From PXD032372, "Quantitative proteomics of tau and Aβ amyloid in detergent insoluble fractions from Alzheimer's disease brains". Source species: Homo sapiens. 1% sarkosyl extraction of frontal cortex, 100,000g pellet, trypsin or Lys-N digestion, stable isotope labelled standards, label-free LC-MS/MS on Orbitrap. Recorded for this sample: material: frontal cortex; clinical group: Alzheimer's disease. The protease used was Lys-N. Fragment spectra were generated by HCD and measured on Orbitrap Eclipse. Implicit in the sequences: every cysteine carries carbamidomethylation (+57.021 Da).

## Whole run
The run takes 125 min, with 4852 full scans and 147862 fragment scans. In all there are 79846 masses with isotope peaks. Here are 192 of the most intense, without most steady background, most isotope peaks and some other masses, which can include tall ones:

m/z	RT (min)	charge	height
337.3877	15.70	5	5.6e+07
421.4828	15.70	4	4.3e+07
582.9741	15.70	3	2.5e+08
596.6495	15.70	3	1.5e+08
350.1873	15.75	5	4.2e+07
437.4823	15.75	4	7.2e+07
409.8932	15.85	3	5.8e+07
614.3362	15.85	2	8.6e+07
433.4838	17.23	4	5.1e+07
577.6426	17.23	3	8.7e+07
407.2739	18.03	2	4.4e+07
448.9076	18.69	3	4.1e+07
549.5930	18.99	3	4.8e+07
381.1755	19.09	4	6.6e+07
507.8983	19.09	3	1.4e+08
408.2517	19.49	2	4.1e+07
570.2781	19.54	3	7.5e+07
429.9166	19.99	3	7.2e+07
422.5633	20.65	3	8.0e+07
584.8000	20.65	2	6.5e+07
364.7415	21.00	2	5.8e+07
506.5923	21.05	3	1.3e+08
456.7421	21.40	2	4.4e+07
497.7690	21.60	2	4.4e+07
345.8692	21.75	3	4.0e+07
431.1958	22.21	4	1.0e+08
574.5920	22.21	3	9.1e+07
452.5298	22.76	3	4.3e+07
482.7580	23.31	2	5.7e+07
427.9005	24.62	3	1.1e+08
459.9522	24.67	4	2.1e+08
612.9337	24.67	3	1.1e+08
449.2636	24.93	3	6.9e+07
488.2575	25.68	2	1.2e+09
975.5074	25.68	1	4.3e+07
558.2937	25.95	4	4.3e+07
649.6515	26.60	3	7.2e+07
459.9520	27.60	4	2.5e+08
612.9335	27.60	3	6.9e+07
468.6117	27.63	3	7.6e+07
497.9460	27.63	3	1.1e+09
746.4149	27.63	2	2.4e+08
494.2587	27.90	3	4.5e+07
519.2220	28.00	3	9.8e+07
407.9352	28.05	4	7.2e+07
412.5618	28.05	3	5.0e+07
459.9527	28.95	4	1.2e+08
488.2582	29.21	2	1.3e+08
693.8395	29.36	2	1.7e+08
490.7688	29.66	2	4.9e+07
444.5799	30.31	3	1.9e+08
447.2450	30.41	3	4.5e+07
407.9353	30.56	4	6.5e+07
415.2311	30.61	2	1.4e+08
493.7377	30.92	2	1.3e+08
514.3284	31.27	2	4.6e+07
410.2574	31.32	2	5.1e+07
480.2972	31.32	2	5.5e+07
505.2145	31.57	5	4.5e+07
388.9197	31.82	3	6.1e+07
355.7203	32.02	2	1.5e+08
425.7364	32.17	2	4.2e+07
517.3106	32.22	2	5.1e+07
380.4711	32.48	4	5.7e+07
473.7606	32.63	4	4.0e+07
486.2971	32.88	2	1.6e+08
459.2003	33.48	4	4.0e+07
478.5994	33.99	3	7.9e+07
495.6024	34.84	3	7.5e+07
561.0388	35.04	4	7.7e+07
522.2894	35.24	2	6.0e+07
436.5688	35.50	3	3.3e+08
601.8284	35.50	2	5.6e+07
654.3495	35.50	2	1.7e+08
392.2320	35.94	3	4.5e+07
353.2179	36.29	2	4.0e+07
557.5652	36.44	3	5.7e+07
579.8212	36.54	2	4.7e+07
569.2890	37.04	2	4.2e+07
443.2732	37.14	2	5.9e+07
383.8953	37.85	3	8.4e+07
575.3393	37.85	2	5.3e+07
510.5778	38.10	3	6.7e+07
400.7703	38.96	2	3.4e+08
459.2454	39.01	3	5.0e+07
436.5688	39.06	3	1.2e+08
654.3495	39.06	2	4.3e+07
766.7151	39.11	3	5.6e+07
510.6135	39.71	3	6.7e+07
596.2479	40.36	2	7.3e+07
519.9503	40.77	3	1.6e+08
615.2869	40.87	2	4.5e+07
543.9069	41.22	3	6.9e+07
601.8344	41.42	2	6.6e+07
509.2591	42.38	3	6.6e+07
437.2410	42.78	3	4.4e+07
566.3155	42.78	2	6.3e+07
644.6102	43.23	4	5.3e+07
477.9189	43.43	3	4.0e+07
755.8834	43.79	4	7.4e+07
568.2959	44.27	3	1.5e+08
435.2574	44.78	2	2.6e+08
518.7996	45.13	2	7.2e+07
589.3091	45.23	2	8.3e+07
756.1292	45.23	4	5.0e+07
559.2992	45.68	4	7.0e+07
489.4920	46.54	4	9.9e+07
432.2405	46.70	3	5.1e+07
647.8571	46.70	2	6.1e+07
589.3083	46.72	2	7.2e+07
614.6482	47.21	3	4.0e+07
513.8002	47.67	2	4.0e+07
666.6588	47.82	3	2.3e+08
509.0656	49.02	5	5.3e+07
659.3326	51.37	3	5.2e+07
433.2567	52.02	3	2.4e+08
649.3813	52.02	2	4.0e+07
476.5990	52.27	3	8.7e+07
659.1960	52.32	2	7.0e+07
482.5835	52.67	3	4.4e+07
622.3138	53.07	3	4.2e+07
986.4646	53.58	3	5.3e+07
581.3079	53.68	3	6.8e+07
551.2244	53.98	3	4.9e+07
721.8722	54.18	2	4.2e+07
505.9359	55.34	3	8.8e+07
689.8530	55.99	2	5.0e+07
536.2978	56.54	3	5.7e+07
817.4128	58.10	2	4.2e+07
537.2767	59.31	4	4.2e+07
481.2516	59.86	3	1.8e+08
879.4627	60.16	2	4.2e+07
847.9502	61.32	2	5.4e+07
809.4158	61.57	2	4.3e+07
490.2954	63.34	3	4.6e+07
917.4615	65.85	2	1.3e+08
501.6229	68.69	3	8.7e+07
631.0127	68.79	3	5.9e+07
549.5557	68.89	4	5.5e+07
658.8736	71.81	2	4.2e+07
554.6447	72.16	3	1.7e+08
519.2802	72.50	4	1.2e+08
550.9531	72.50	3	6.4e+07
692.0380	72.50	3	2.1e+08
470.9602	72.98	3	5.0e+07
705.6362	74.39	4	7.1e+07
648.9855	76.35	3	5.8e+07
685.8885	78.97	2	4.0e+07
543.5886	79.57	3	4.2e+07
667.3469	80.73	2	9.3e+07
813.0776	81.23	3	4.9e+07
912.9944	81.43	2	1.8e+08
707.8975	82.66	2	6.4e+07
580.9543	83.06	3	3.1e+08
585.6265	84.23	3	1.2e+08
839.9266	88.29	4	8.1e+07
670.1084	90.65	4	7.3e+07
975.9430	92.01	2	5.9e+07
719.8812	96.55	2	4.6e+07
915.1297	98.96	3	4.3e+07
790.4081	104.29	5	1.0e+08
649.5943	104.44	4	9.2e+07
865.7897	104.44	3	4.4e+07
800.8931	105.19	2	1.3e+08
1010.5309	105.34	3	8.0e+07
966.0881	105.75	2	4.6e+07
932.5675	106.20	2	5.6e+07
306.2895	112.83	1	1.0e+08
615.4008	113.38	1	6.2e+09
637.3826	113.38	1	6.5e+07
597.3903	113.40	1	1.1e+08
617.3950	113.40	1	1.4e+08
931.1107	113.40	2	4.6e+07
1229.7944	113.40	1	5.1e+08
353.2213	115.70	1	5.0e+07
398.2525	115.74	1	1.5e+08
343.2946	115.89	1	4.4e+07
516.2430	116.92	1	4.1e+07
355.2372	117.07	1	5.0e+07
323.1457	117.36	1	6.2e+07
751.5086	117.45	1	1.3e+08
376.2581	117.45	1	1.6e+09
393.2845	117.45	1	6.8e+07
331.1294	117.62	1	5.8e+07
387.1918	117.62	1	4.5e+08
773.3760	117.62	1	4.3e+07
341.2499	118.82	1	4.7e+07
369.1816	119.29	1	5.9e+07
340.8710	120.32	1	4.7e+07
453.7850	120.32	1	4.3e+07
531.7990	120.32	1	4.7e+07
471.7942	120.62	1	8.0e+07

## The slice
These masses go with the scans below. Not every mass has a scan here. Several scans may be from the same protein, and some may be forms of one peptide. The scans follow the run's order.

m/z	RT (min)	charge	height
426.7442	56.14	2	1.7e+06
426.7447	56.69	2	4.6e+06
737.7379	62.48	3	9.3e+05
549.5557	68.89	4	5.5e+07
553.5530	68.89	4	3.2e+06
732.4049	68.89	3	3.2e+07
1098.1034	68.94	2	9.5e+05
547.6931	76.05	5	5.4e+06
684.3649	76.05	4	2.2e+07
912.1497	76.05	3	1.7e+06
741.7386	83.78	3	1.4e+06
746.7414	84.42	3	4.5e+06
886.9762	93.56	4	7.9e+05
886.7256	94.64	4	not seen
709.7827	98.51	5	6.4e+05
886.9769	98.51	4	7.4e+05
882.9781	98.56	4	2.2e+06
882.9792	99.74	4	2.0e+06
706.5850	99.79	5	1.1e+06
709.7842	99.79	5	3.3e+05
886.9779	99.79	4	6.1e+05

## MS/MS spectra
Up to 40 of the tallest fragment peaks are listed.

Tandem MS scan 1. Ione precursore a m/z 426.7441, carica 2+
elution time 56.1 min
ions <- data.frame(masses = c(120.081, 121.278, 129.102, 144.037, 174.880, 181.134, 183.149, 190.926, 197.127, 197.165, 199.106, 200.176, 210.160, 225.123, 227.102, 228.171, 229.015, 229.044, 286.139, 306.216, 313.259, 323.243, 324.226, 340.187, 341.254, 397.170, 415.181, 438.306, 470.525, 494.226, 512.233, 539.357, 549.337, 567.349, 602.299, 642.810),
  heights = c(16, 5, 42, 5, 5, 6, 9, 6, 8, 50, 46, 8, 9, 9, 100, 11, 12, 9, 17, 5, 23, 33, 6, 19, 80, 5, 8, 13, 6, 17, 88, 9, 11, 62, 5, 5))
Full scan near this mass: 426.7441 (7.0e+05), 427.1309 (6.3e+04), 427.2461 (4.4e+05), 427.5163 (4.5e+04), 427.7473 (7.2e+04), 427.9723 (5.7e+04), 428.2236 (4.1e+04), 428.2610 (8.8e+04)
Putative peptide: KVIPELN(-nh3)G, 70%
From: Glyceraldehyde-3-phosphate dehydrogenase (GAPDH, P04406), if the peptide is right
Interpreted peaks: 227.10 = int PE, 512.23 = y5, 341.25 = b3, 567.35 = b5, 199.11 = int PE-CO, 323.24 = b3-H2O, 313.26 = a3, 340.19 = int IPE, 286.14 = y3, 494.23 = y5-H2O, 438.31 = b4, 228.17 = b2, 549.34 = b5-H2O, 210.16 = b2-H2O, 539.36 = a5, 200.18 = a2, 415.18 = y4, 324.23 = b3-NH3, 397.17 = y4-H2O

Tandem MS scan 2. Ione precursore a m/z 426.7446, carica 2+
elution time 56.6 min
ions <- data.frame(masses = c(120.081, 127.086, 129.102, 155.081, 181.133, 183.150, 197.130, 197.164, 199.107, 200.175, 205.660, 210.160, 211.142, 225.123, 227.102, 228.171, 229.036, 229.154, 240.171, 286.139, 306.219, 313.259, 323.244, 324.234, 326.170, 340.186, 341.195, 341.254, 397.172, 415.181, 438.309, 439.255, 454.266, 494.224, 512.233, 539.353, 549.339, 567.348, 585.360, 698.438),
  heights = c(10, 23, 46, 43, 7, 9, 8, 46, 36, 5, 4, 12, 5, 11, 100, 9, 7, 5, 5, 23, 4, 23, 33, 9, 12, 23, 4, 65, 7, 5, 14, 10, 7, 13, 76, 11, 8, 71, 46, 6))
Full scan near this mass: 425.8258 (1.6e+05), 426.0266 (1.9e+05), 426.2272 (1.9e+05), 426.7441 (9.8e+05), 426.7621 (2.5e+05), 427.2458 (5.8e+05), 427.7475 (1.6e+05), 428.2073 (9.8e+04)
Putative peptide: KVIPELN(-nh3)G, 70%
From: Glyceraldehyde-3-phosphate dehydrogenase (GAPDH, P04406), if the peptide is right
Interpreted peaks: 227.10 = int PE, 512.23 = y5, 567.35 = b5, 341.25 = b3, 199.11 = int PE-CO, 323.24 = b3-H2O, 313.26 = a3, 340.19 = int IPE, 286.14 = y3, 438.31 = b4, 494.22 = y5-H2O, 210.16 = b2-H2O, 539.35 = a5, 439.26 = int VIPE, 228.17 = b2, 549.34 = b5-H2O, 397.17 = y4-H2O, 200.18 = a2, 415.18 = y4, 211.14 = b2-NH3

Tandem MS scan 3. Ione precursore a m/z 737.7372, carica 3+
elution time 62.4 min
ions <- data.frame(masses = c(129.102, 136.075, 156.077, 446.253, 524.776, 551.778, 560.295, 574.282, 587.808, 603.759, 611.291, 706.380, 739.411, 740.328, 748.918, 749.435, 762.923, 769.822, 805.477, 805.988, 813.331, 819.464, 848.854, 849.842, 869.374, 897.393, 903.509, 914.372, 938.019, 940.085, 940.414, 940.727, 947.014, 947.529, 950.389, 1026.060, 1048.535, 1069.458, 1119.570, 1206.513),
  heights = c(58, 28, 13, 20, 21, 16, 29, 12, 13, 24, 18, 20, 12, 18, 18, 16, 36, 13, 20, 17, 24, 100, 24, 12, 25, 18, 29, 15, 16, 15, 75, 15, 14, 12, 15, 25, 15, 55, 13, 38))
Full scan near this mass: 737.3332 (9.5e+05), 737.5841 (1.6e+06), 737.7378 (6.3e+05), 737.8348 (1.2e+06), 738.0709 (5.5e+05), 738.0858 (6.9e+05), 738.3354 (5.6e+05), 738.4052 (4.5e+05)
Putative peptide: KLW(ox)RDGRGALQNIIPASTGAA, 35%
From: Glyceraldehyde-3-phosphate dehydrogenase (GAPDH, P04406), if the peptide is right
Interpreted peaks: 819.46 = b14++, 762.92 = b13++, 903.51 = b16++, 1026.06 = b19++, 706.38 = b12++, 748.92 = y16++, 938.02 = b17-H2O++, 574.28 = y7

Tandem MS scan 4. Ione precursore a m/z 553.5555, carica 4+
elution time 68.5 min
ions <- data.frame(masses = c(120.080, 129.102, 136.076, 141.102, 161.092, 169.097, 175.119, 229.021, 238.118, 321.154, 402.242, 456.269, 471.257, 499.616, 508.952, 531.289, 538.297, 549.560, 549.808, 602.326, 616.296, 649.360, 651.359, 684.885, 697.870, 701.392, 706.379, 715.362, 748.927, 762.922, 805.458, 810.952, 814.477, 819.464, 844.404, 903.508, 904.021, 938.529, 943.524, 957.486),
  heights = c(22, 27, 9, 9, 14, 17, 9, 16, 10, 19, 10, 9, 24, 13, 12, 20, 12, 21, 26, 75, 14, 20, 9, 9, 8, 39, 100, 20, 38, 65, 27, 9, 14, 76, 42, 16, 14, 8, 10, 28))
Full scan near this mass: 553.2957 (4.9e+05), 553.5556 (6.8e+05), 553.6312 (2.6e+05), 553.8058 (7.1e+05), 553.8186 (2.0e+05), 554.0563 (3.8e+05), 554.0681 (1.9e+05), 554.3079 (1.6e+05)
Putative peptide: KLW(ox)RDGRGALQNIIPASTGAA, 35%
From: Glyceraldehyde-3-phosphate dehydrogenase (GAPDH, P04406), if the peptide is right
Interpreted peaks: 706.38 = b12++, 819.46 = b14++, 762.92 = b13++, 471.26 = b12+++, 649.36 = b11++, 169.10 = int PA, 903.51 = b16++, 161.09 = y2, 508.95 = b13+++, 141.10 = int PA-CO, 810.95 = b14-NH3++, 697.87 = b12-NH3++

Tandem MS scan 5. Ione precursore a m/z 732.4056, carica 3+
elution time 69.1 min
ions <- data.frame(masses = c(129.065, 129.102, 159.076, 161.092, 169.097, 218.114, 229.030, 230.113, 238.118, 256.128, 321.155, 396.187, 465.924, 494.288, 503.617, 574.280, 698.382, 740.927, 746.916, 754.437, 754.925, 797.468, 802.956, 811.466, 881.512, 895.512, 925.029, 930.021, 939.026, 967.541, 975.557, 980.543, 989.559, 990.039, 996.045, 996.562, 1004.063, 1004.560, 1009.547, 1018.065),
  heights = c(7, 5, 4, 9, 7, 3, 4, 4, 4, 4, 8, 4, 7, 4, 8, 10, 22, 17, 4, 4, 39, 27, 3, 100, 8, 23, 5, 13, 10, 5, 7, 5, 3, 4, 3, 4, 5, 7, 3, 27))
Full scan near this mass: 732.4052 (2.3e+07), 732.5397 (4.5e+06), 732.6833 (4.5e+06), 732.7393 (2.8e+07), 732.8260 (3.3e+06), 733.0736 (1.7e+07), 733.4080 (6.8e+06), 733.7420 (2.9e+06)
Putative peptide: KLWRDGRGALQNIIPASTGAA, 90%
From: Glyceraldehyde-3-phosphate dehydrogenase (GAPDH, P04406)
Interpreted peaks: 811.47 = b14++, 754.93 = b13++, 1018.07 = b19++, 895.51 = b16++, 698.38 = b12++, 930.02 = b17-H2O++, 939.03 = b17++, 574.28 = y7, 161.09 = y2, 169.10 = int PA, 129.07 = int GA, 980.54 = b18-H2O++, 238.12 = int PAS-H2O, 230.11 = int TGA, 256.13 = int PAS, 159.08 = int AS, 802.96 = b14-NH3++, 1009.55 = b19-NH3++, 989.56 = b18++, 218.11 = y3

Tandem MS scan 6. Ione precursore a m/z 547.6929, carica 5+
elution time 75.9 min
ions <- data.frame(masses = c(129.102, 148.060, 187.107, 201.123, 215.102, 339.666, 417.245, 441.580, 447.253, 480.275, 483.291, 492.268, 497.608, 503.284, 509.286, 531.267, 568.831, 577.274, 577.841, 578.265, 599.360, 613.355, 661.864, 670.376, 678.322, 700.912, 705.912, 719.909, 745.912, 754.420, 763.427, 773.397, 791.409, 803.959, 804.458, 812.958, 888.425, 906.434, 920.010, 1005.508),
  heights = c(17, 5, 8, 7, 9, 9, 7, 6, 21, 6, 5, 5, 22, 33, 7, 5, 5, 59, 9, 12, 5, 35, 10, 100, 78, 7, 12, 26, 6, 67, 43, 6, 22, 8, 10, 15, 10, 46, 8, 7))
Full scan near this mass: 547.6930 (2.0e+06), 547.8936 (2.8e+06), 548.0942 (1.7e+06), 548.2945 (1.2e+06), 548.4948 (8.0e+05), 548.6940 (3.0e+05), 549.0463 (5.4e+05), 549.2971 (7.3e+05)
Putative peptide: GKLTGMAFRVPTANVSVVDLTCRLE, 90%
From: Glyceraldehyde-3-phosphate dehydrogenase (GAPDH, P04406)
Interpreted peaks: 678.32 = y5, 577.27 = y4, 906.43 = y7, 763.43 = b15-H2O++, 791.41 = y6, 888.43 = y7-H2O, 339.67 = y5++, 1005.51 = y8, 417.25 = y3, 773.40 = b22+++, 531.27 = int LTCR, 148.06 = y1

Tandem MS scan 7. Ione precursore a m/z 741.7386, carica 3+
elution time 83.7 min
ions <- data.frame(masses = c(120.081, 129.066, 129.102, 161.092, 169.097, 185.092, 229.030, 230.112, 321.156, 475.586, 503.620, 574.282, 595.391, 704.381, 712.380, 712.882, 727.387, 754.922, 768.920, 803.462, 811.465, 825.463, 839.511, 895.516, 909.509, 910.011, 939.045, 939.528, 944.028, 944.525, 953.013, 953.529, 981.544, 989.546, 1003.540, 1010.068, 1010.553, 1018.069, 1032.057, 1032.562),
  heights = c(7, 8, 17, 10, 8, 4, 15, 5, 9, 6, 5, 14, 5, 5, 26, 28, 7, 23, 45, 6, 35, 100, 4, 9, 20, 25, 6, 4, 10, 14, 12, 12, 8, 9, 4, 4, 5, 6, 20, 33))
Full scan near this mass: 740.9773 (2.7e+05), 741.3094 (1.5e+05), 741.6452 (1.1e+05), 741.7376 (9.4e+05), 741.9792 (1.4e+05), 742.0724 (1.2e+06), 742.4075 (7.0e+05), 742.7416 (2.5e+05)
Putative peptide: none found

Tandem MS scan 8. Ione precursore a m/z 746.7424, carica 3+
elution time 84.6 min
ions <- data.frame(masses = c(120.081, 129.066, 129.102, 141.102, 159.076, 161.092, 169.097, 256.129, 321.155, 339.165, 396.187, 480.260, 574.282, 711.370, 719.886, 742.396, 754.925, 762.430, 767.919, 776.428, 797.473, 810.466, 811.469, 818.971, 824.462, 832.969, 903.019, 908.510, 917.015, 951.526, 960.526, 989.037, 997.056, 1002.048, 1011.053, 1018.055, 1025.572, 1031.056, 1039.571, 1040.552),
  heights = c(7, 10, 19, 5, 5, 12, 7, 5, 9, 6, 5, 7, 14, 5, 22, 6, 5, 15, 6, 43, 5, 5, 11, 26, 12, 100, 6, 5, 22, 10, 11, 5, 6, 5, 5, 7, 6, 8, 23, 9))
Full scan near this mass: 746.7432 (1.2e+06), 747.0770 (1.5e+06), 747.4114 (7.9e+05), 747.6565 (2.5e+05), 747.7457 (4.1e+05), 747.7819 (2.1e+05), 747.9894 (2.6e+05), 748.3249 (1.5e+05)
Putative peptide: unknown

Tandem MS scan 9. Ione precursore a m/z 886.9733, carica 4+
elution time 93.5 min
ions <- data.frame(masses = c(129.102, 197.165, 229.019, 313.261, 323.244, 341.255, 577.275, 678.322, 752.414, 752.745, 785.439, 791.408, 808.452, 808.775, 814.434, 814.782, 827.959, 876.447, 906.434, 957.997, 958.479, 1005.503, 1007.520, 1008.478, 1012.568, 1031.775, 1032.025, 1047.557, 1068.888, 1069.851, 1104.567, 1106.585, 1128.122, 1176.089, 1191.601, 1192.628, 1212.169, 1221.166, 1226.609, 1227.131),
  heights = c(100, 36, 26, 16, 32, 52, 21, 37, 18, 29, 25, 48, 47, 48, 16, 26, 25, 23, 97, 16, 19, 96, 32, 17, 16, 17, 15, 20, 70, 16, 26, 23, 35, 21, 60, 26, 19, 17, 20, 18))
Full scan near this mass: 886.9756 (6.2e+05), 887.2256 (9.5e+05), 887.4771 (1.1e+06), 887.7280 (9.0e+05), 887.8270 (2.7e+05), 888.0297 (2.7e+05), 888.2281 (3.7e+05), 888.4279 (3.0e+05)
Against scan 6, the neutral mass is about 810.44 Da heavier. Recurring here: that scan's y4, y5, y6, y7 and y8.
Putative peptide: KVIPELN(deam)GKLTGM(ox)AFRVPTANVSVVDLTCRLE, 75%
From: Glyceraldehyde-3-phosphate dehydrogenase (GAPDH, P04406), if the peptide is right
Interpreted peaks: 906.43 = y7, 1005.50 = y8, 1068.89 = y29+++, 1191.60 = y10, 341.26 = b3, 791.41 = y6, 678.32 = y5, 1128.12 = b21++, 323.24 = b3-H2O, 752.75 = b21+++ isotope, 1104.57 = y9, 785.44 = b22+++, 1106.59 = y30+++, 1176.09 = y21++, 577.28 = y4, 1226.61 = y22++, 1212.17 = b23-H2O++, 752.41 = b21+++, 1221.17 = b23++, 814.43 = b23+++, 313.26 = a3

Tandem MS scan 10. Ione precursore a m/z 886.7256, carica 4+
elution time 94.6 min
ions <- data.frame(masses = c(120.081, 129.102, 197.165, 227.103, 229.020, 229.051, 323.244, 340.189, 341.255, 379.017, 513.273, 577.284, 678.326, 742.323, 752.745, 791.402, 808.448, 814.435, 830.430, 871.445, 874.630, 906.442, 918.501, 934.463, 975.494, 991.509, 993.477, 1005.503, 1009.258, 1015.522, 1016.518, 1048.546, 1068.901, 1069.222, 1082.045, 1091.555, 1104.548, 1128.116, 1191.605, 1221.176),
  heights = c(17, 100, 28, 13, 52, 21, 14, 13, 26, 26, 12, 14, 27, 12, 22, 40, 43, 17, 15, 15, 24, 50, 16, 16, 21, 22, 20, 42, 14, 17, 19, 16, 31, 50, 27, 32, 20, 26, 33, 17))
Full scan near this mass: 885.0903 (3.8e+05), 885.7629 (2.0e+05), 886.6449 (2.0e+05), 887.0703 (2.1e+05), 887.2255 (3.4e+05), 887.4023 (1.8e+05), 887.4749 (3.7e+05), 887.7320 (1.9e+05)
Relative to scan 6, the neutral mass is about 809.45 Da heavier. Shared peaks include scan 6's y4, y5, y6, y7 and y8.
Putative peptide: KVIPELNGKLTGM(ox)AFRVPTANVSVVDLTCRLE, 90%
From: Glyceraldehyde-3-phosphate dehydrogenase (GAPDH, P04406)
Interpreted peaks: 906.44 = y7, 808.45 = b15++, 1005.50 = y8, 791.40 = y6, 1191.61 = y10, 678.33 = y5, 341.26 = b3, 120.08 = imm. F, 918.50 = b26+++, 323.24 = b3-H2O, 577.28 = y4, 340.19 = int IPE

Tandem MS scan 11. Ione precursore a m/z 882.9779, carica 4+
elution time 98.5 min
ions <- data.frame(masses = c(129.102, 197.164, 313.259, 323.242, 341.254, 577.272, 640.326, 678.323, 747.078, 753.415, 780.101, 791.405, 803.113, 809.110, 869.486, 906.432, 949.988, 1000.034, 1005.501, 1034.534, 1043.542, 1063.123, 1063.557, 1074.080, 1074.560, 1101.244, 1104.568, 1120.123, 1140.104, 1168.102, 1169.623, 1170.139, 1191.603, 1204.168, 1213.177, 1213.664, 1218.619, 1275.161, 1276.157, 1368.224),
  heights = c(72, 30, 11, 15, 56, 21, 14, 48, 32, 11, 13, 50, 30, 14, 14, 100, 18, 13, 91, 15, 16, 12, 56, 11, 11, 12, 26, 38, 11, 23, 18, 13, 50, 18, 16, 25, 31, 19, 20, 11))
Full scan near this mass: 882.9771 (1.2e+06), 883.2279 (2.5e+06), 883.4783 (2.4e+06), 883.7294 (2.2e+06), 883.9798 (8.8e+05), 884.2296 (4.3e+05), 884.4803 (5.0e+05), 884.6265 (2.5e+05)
Relative to scan 10, this peptide measures about 14.99 Da lighter. Recurring here: scan 10's b3, y4, y5, y6, y7, y8 and y10.
Putative peptide: KVIPELN(deam)GKLTGMAFRVPTANVSVVDLTCRLE, 75%
From: Glyceraldehyde-3-phosphate dehydrogenase (GAPDH, P04406), if the peptide is right
Interpreted peaks: 906.43 = y7, 1005.50 = y8, 341.25 = b3, 1063.56 = y29+++, 791.41 = y6, 1191.60 = y10, 678.32 = y5, 1120.12 = b21++, 747.08 = b21+++, 1218.62 = y22++, 1104.57 = y9, 1168.10 = y21++, 577.27 = y4, 1275.16 = y23++, 1204.17 = b23-H2O++, 323.24 = b3-H2O, 640.33 = int PELN(deam)GK, 809.11 = b23+++, 780.10 = b22+++, 1101.24 = y30+++, 313.26 = a3

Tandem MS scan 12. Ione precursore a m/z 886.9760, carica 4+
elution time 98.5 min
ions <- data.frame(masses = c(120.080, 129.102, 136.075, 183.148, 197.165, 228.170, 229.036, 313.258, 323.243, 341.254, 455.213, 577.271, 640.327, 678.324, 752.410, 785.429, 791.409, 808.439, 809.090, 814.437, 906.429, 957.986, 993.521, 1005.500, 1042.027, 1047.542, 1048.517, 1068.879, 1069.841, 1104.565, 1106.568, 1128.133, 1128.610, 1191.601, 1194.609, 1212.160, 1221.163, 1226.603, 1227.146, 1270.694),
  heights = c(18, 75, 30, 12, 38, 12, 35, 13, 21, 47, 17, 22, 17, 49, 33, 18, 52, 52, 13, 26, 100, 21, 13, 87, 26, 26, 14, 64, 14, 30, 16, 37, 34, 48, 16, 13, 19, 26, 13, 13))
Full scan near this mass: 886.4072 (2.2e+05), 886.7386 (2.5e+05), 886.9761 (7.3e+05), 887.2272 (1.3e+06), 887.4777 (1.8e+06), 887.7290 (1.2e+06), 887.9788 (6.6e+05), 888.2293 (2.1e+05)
Against scan 10, the neutral mass is about 1.00 Da heavier. Shared peaks include that scan's b3, y4, y5, y6, y7, y8 and y10.
Putative peptide: KVIPELN(deam)GKLTGM(ox)AFRVPTANVSVVDLTCRLE, 70%
From: Glyceraldehyde-3-phosphate dehydrogenase (GAPDH, P04406), if the peptide is right
Interpreted peaks: 906.43 = y7, 1005.50 = y8, 1068.88 = y29+++, 791.41 = y6, 678.32 = y5, 1191.60 = y10, 341.25 = b3, 752.41 = b21+++, 1104.57 = y9, 814.44 = b23+++, 1226.60 = y22++, 577.27 = y4, 323.24 = b3-H2O, 1221.16 = b23++, 785.43 = b22+++, 120.08 = imm. F, 640.33 = int PELN(deam)GK, 455.21 = int PELN(deam), 1194.61 = y22-CH4SO++, 1106.57 = y30+++, 1212.16 = b23-H2O++, 1270.69 = b24++, 993.52 = y27+++, 313.26 = a3, 228.17 = b2

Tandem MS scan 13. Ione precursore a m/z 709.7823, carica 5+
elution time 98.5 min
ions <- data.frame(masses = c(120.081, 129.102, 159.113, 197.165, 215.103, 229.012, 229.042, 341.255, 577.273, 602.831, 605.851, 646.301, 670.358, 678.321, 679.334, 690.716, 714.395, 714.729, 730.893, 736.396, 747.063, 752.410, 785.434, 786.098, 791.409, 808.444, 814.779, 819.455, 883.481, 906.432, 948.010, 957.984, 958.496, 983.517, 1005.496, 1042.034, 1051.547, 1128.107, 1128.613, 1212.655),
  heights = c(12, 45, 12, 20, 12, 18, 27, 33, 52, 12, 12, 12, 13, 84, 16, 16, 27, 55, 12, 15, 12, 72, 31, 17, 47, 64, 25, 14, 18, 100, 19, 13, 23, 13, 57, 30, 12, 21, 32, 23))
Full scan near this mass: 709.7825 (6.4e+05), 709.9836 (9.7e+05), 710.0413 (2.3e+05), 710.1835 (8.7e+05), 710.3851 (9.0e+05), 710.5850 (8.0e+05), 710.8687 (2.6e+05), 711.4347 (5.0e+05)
Relative to scan 10, the neutral mass is about 1.00 Da heavier. Shared peaks include that scan's b3, y4, y5, y6, y7 and y8.
Putative peptide: KVIPELN(deam)GKLTGM(ox)AFRVPTANVSVVDLTCRLE, 60%; KVIPELNGKLTGM(ox)AFRVPTAN(deam)VSVVDLTCRLE, 25%
Localization is not certain.
From: Glyceraldehyde-3-phosphate dehydrogenase (GAPDH, P04406)
Interpreted peaks, taking the likeliest candidate: 906.43 = y7, 678.32 = y5, 752.41 = b21+++, 1005.50 = y8, 714.73 = b20+++ isotope, 577.27 = y4, 791.41 = y6, 341.26 = b3, 1128.61 = b21++ isotope, 785.43 = b22+++, 714.40 = b20+++, 1212.66 = b23-NH3++, 1128.11 = b21++, 690.72 = b19+++, 120.08 = imm. F, 215.10 = int VD

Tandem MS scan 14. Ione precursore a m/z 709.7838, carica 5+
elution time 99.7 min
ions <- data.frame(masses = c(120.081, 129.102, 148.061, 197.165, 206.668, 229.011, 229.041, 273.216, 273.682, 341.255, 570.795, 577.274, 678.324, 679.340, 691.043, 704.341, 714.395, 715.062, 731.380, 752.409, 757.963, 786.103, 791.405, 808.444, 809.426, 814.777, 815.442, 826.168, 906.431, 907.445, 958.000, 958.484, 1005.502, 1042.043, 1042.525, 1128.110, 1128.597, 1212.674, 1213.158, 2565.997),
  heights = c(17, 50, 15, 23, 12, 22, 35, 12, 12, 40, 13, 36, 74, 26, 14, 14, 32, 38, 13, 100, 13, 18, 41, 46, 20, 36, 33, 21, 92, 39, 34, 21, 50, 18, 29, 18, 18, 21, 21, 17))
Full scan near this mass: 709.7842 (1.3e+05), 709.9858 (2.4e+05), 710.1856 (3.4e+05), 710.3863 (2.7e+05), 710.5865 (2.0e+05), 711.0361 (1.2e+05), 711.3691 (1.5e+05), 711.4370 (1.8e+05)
Relative to scan 10, this peptide measures about 1.01 Da heavier. The peaks in common include that scan's b3, y4, y5, y6, y7 and y8.
Putative peptide: KVIPELN(deam)GKLTGM(ox)AFRVPTANVSVVDLTCRLE, 55%; KVIPELNGKLTGM(ox)AFRVPTAN(deam)VSVVDLTCRLE, 35%
From: Glyceraldehyde-3-phosphate dehydrogenase (GAPDH, P04406)
Interpreted peaks, taking the likeliest candidate: 752.41 = b21+++, 906.43 = y7, 678.32 = y5, 1005.50 = y8, 791.41 = y6, 341.26 = b3, 577.27 = y4, 714.40 = b20+++, 1128.11 = b21++, 120.08 = imm. F, 148.06 = y1

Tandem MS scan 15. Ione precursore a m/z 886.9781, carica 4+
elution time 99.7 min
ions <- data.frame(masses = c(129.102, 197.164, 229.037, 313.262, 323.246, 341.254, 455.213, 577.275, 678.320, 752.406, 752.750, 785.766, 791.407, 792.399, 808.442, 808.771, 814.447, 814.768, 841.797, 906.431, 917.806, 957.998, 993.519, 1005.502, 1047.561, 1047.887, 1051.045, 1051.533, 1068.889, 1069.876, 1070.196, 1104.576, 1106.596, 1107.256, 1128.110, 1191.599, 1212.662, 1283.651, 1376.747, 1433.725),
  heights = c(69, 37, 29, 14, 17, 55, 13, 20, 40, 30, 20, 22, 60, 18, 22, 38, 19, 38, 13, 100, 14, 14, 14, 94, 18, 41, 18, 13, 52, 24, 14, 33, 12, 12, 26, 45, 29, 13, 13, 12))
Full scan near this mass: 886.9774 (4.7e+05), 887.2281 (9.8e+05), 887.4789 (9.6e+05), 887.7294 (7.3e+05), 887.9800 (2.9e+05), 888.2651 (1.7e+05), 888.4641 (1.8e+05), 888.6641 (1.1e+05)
Relative to scan 10, this peptide measures about 1.01 Da heavier. The peaks in common include that scan's b3, b15++, y4, y5, y6, y7, y8 and y10.
Putative peptide: KVIPELNGKLTGM(ox)AFRVPTAN(deam)VSVVDLTCRLE, 60%; KVIPELN(deam)GKLTGM(ox)AFRVPTANVSVVDLTCRLE, 15%
Localization is not certain.
From: Glyceraldehyde-3-phosphate dehydrogenase (GAPDH, P04406), if the peptide is right
Interpreted peaks, taking the likeliest candidate: 906.43 = y7, 1005.50 = y8, 791.41 = y6, 341.25 = b3, 1068.89 = y29+++, 1191.60 = y10, 678.32 = y5, 1104.58 = y9, 752.41 = b21+++, 1212.66 = b23-NH3++, 1128.11 = b21++, 808.44 = b15++, 577.28 = y4, 814.45 = b23+++, 323.25 = b3-H2O, 993.52 = y27+++, 917.81 = y25+++, 313.26 = a3, 1283.65 = y23++

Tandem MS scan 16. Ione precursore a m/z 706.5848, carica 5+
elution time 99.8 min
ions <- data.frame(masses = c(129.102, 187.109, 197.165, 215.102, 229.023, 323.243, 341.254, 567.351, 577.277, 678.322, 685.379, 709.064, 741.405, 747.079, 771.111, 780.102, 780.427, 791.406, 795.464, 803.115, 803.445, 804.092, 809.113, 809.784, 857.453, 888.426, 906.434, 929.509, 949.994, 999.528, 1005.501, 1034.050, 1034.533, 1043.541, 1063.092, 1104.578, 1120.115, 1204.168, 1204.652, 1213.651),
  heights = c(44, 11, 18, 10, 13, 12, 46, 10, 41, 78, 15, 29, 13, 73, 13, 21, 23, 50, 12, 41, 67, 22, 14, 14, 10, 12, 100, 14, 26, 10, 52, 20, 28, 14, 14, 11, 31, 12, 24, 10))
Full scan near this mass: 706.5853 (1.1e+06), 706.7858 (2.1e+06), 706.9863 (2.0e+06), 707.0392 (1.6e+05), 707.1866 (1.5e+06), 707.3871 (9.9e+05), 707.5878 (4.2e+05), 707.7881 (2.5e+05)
Against scan 10, this peptide measures about 14.99 Da lighter. Recurring here: scan 10's b3, y4, y5, y6, y7 and y8.
Putative peptide: KVIPELN(deam)GKLTGMAFRVPTANVSVVDLTCRLE, 85%
From: Glyceraldehyde-3-phosphate dehydrogenase (GAPDH, P04406)
Interpreted peaks: 906.43 = y7, 678.32 = y5, 747.08 = b21+++, 1005.50 = y8, 791.41 = y6, 341.25 = b3, 577.28 = y4, 1120.12 = b21++, 709.06 = b20+++, 1204.65 = b23-NH3++, 780.10 = b22+++, 685.38 = b19+++, 809.11 = b23+++, 1063.09 = b20++, 795.46 = b7, 323.24 = b3-H2O, 1204.17 = b23-H2O++, 888.43 = y7-H2O, 187.11 = int VS, 1104.58 = y9, 215.10 = int VD, 567.35 = b5

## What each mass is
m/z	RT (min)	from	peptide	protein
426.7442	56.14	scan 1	KVIPELN(-nh3)G (uncertain)	GAPDH, if the peptide is right
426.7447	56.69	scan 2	KVIPELN(-nh3)G (uncertain)	GAPDH, if the peptide is right
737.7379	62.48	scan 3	KLW(ox)RDGRGALQNIIPASTGAA (only a guess)	GAPDH, if the peptide is right
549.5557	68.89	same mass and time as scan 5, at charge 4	KLWRDGRGALQNIIPASTGAA	GAPDH
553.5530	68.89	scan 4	KLW(ox)RDGRGALQNIIPASTGAA (only a guess)	GAPDH, if the peptide is right
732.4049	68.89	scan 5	KLWRDGRGALQNIIPASTGAA	GAPDH
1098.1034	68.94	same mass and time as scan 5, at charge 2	KLWRDGRGALQNIIPASTGAA	GAPDH
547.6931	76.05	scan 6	GKLTGMAFRVPTANVSVVDLTCRLE	GAPDH
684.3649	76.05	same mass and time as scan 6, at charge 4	GKLTGMAFRVPTANVSVVDLTCRLE	GAPDH
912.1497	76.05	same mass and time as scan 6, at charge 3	GKLTGMAFRVPTANVSVVDLTCRLE	GAPDH
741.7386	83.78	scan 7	not assigned	-
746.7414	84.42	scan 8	not assigned	-
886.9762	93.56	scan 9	KVIPELN(deam)GKLTGM(ox)AFRVPTANVSVVDLTCRLE (uncertain)	GAPDH, if the peptide is right
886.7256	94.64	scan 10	KVIPELNGKLTGM(ox)AFRVPTANVSVVDLTCRLE	GAPDH
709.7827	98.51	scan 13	KVIPELN(deam)GKLTGM(ox)AFRVPTANVSVVDLTCRLE (site uncertain)	GAPDH
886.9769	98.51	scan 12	KVIPELN(deam)GKLTGM(ox)AFRVPTANVSVVDLTCRLE (uncertain)	GAPDH, if the peptide is right
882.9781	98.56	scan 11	KVIPELN(deam)GKLTGMAFRVPTANVSVVDLTCRLE (uncertain)	GAPDH, if the peptide is right
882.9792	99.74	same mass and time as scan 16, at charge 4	KVIPELN(deam)GKLTGMAFRVPTANVSVVDLTCRLE	GAPDH
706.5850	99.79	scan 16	KVIPELN(deam)GKLTGMAFRVPTANVSVVDLTCRLE	GAPDH
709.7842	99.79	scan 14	KVIPELN(deam)GKLTGM(ox)AFRVPTANVSVVDLTCRLE (uncertain)	GAPDH
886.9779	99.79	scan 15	KVIPELNGKLTGM(ox)AFRVPTAN(deam)VSVVDLTCRLE (uncertain)	GAPDH, if the peptide is right

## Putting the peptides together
- Scans 5, 6, 10, 13, 14 and 16: 3 peptides of Glyceraldehyde-3-phosphate dehydrogenase (GAPDH, P04406). These scans cover residues 194-214 and 219-250 of its 335 residues. Scans 1, 2, 3, 4, 9, 11, 12 and 15 may belong here too.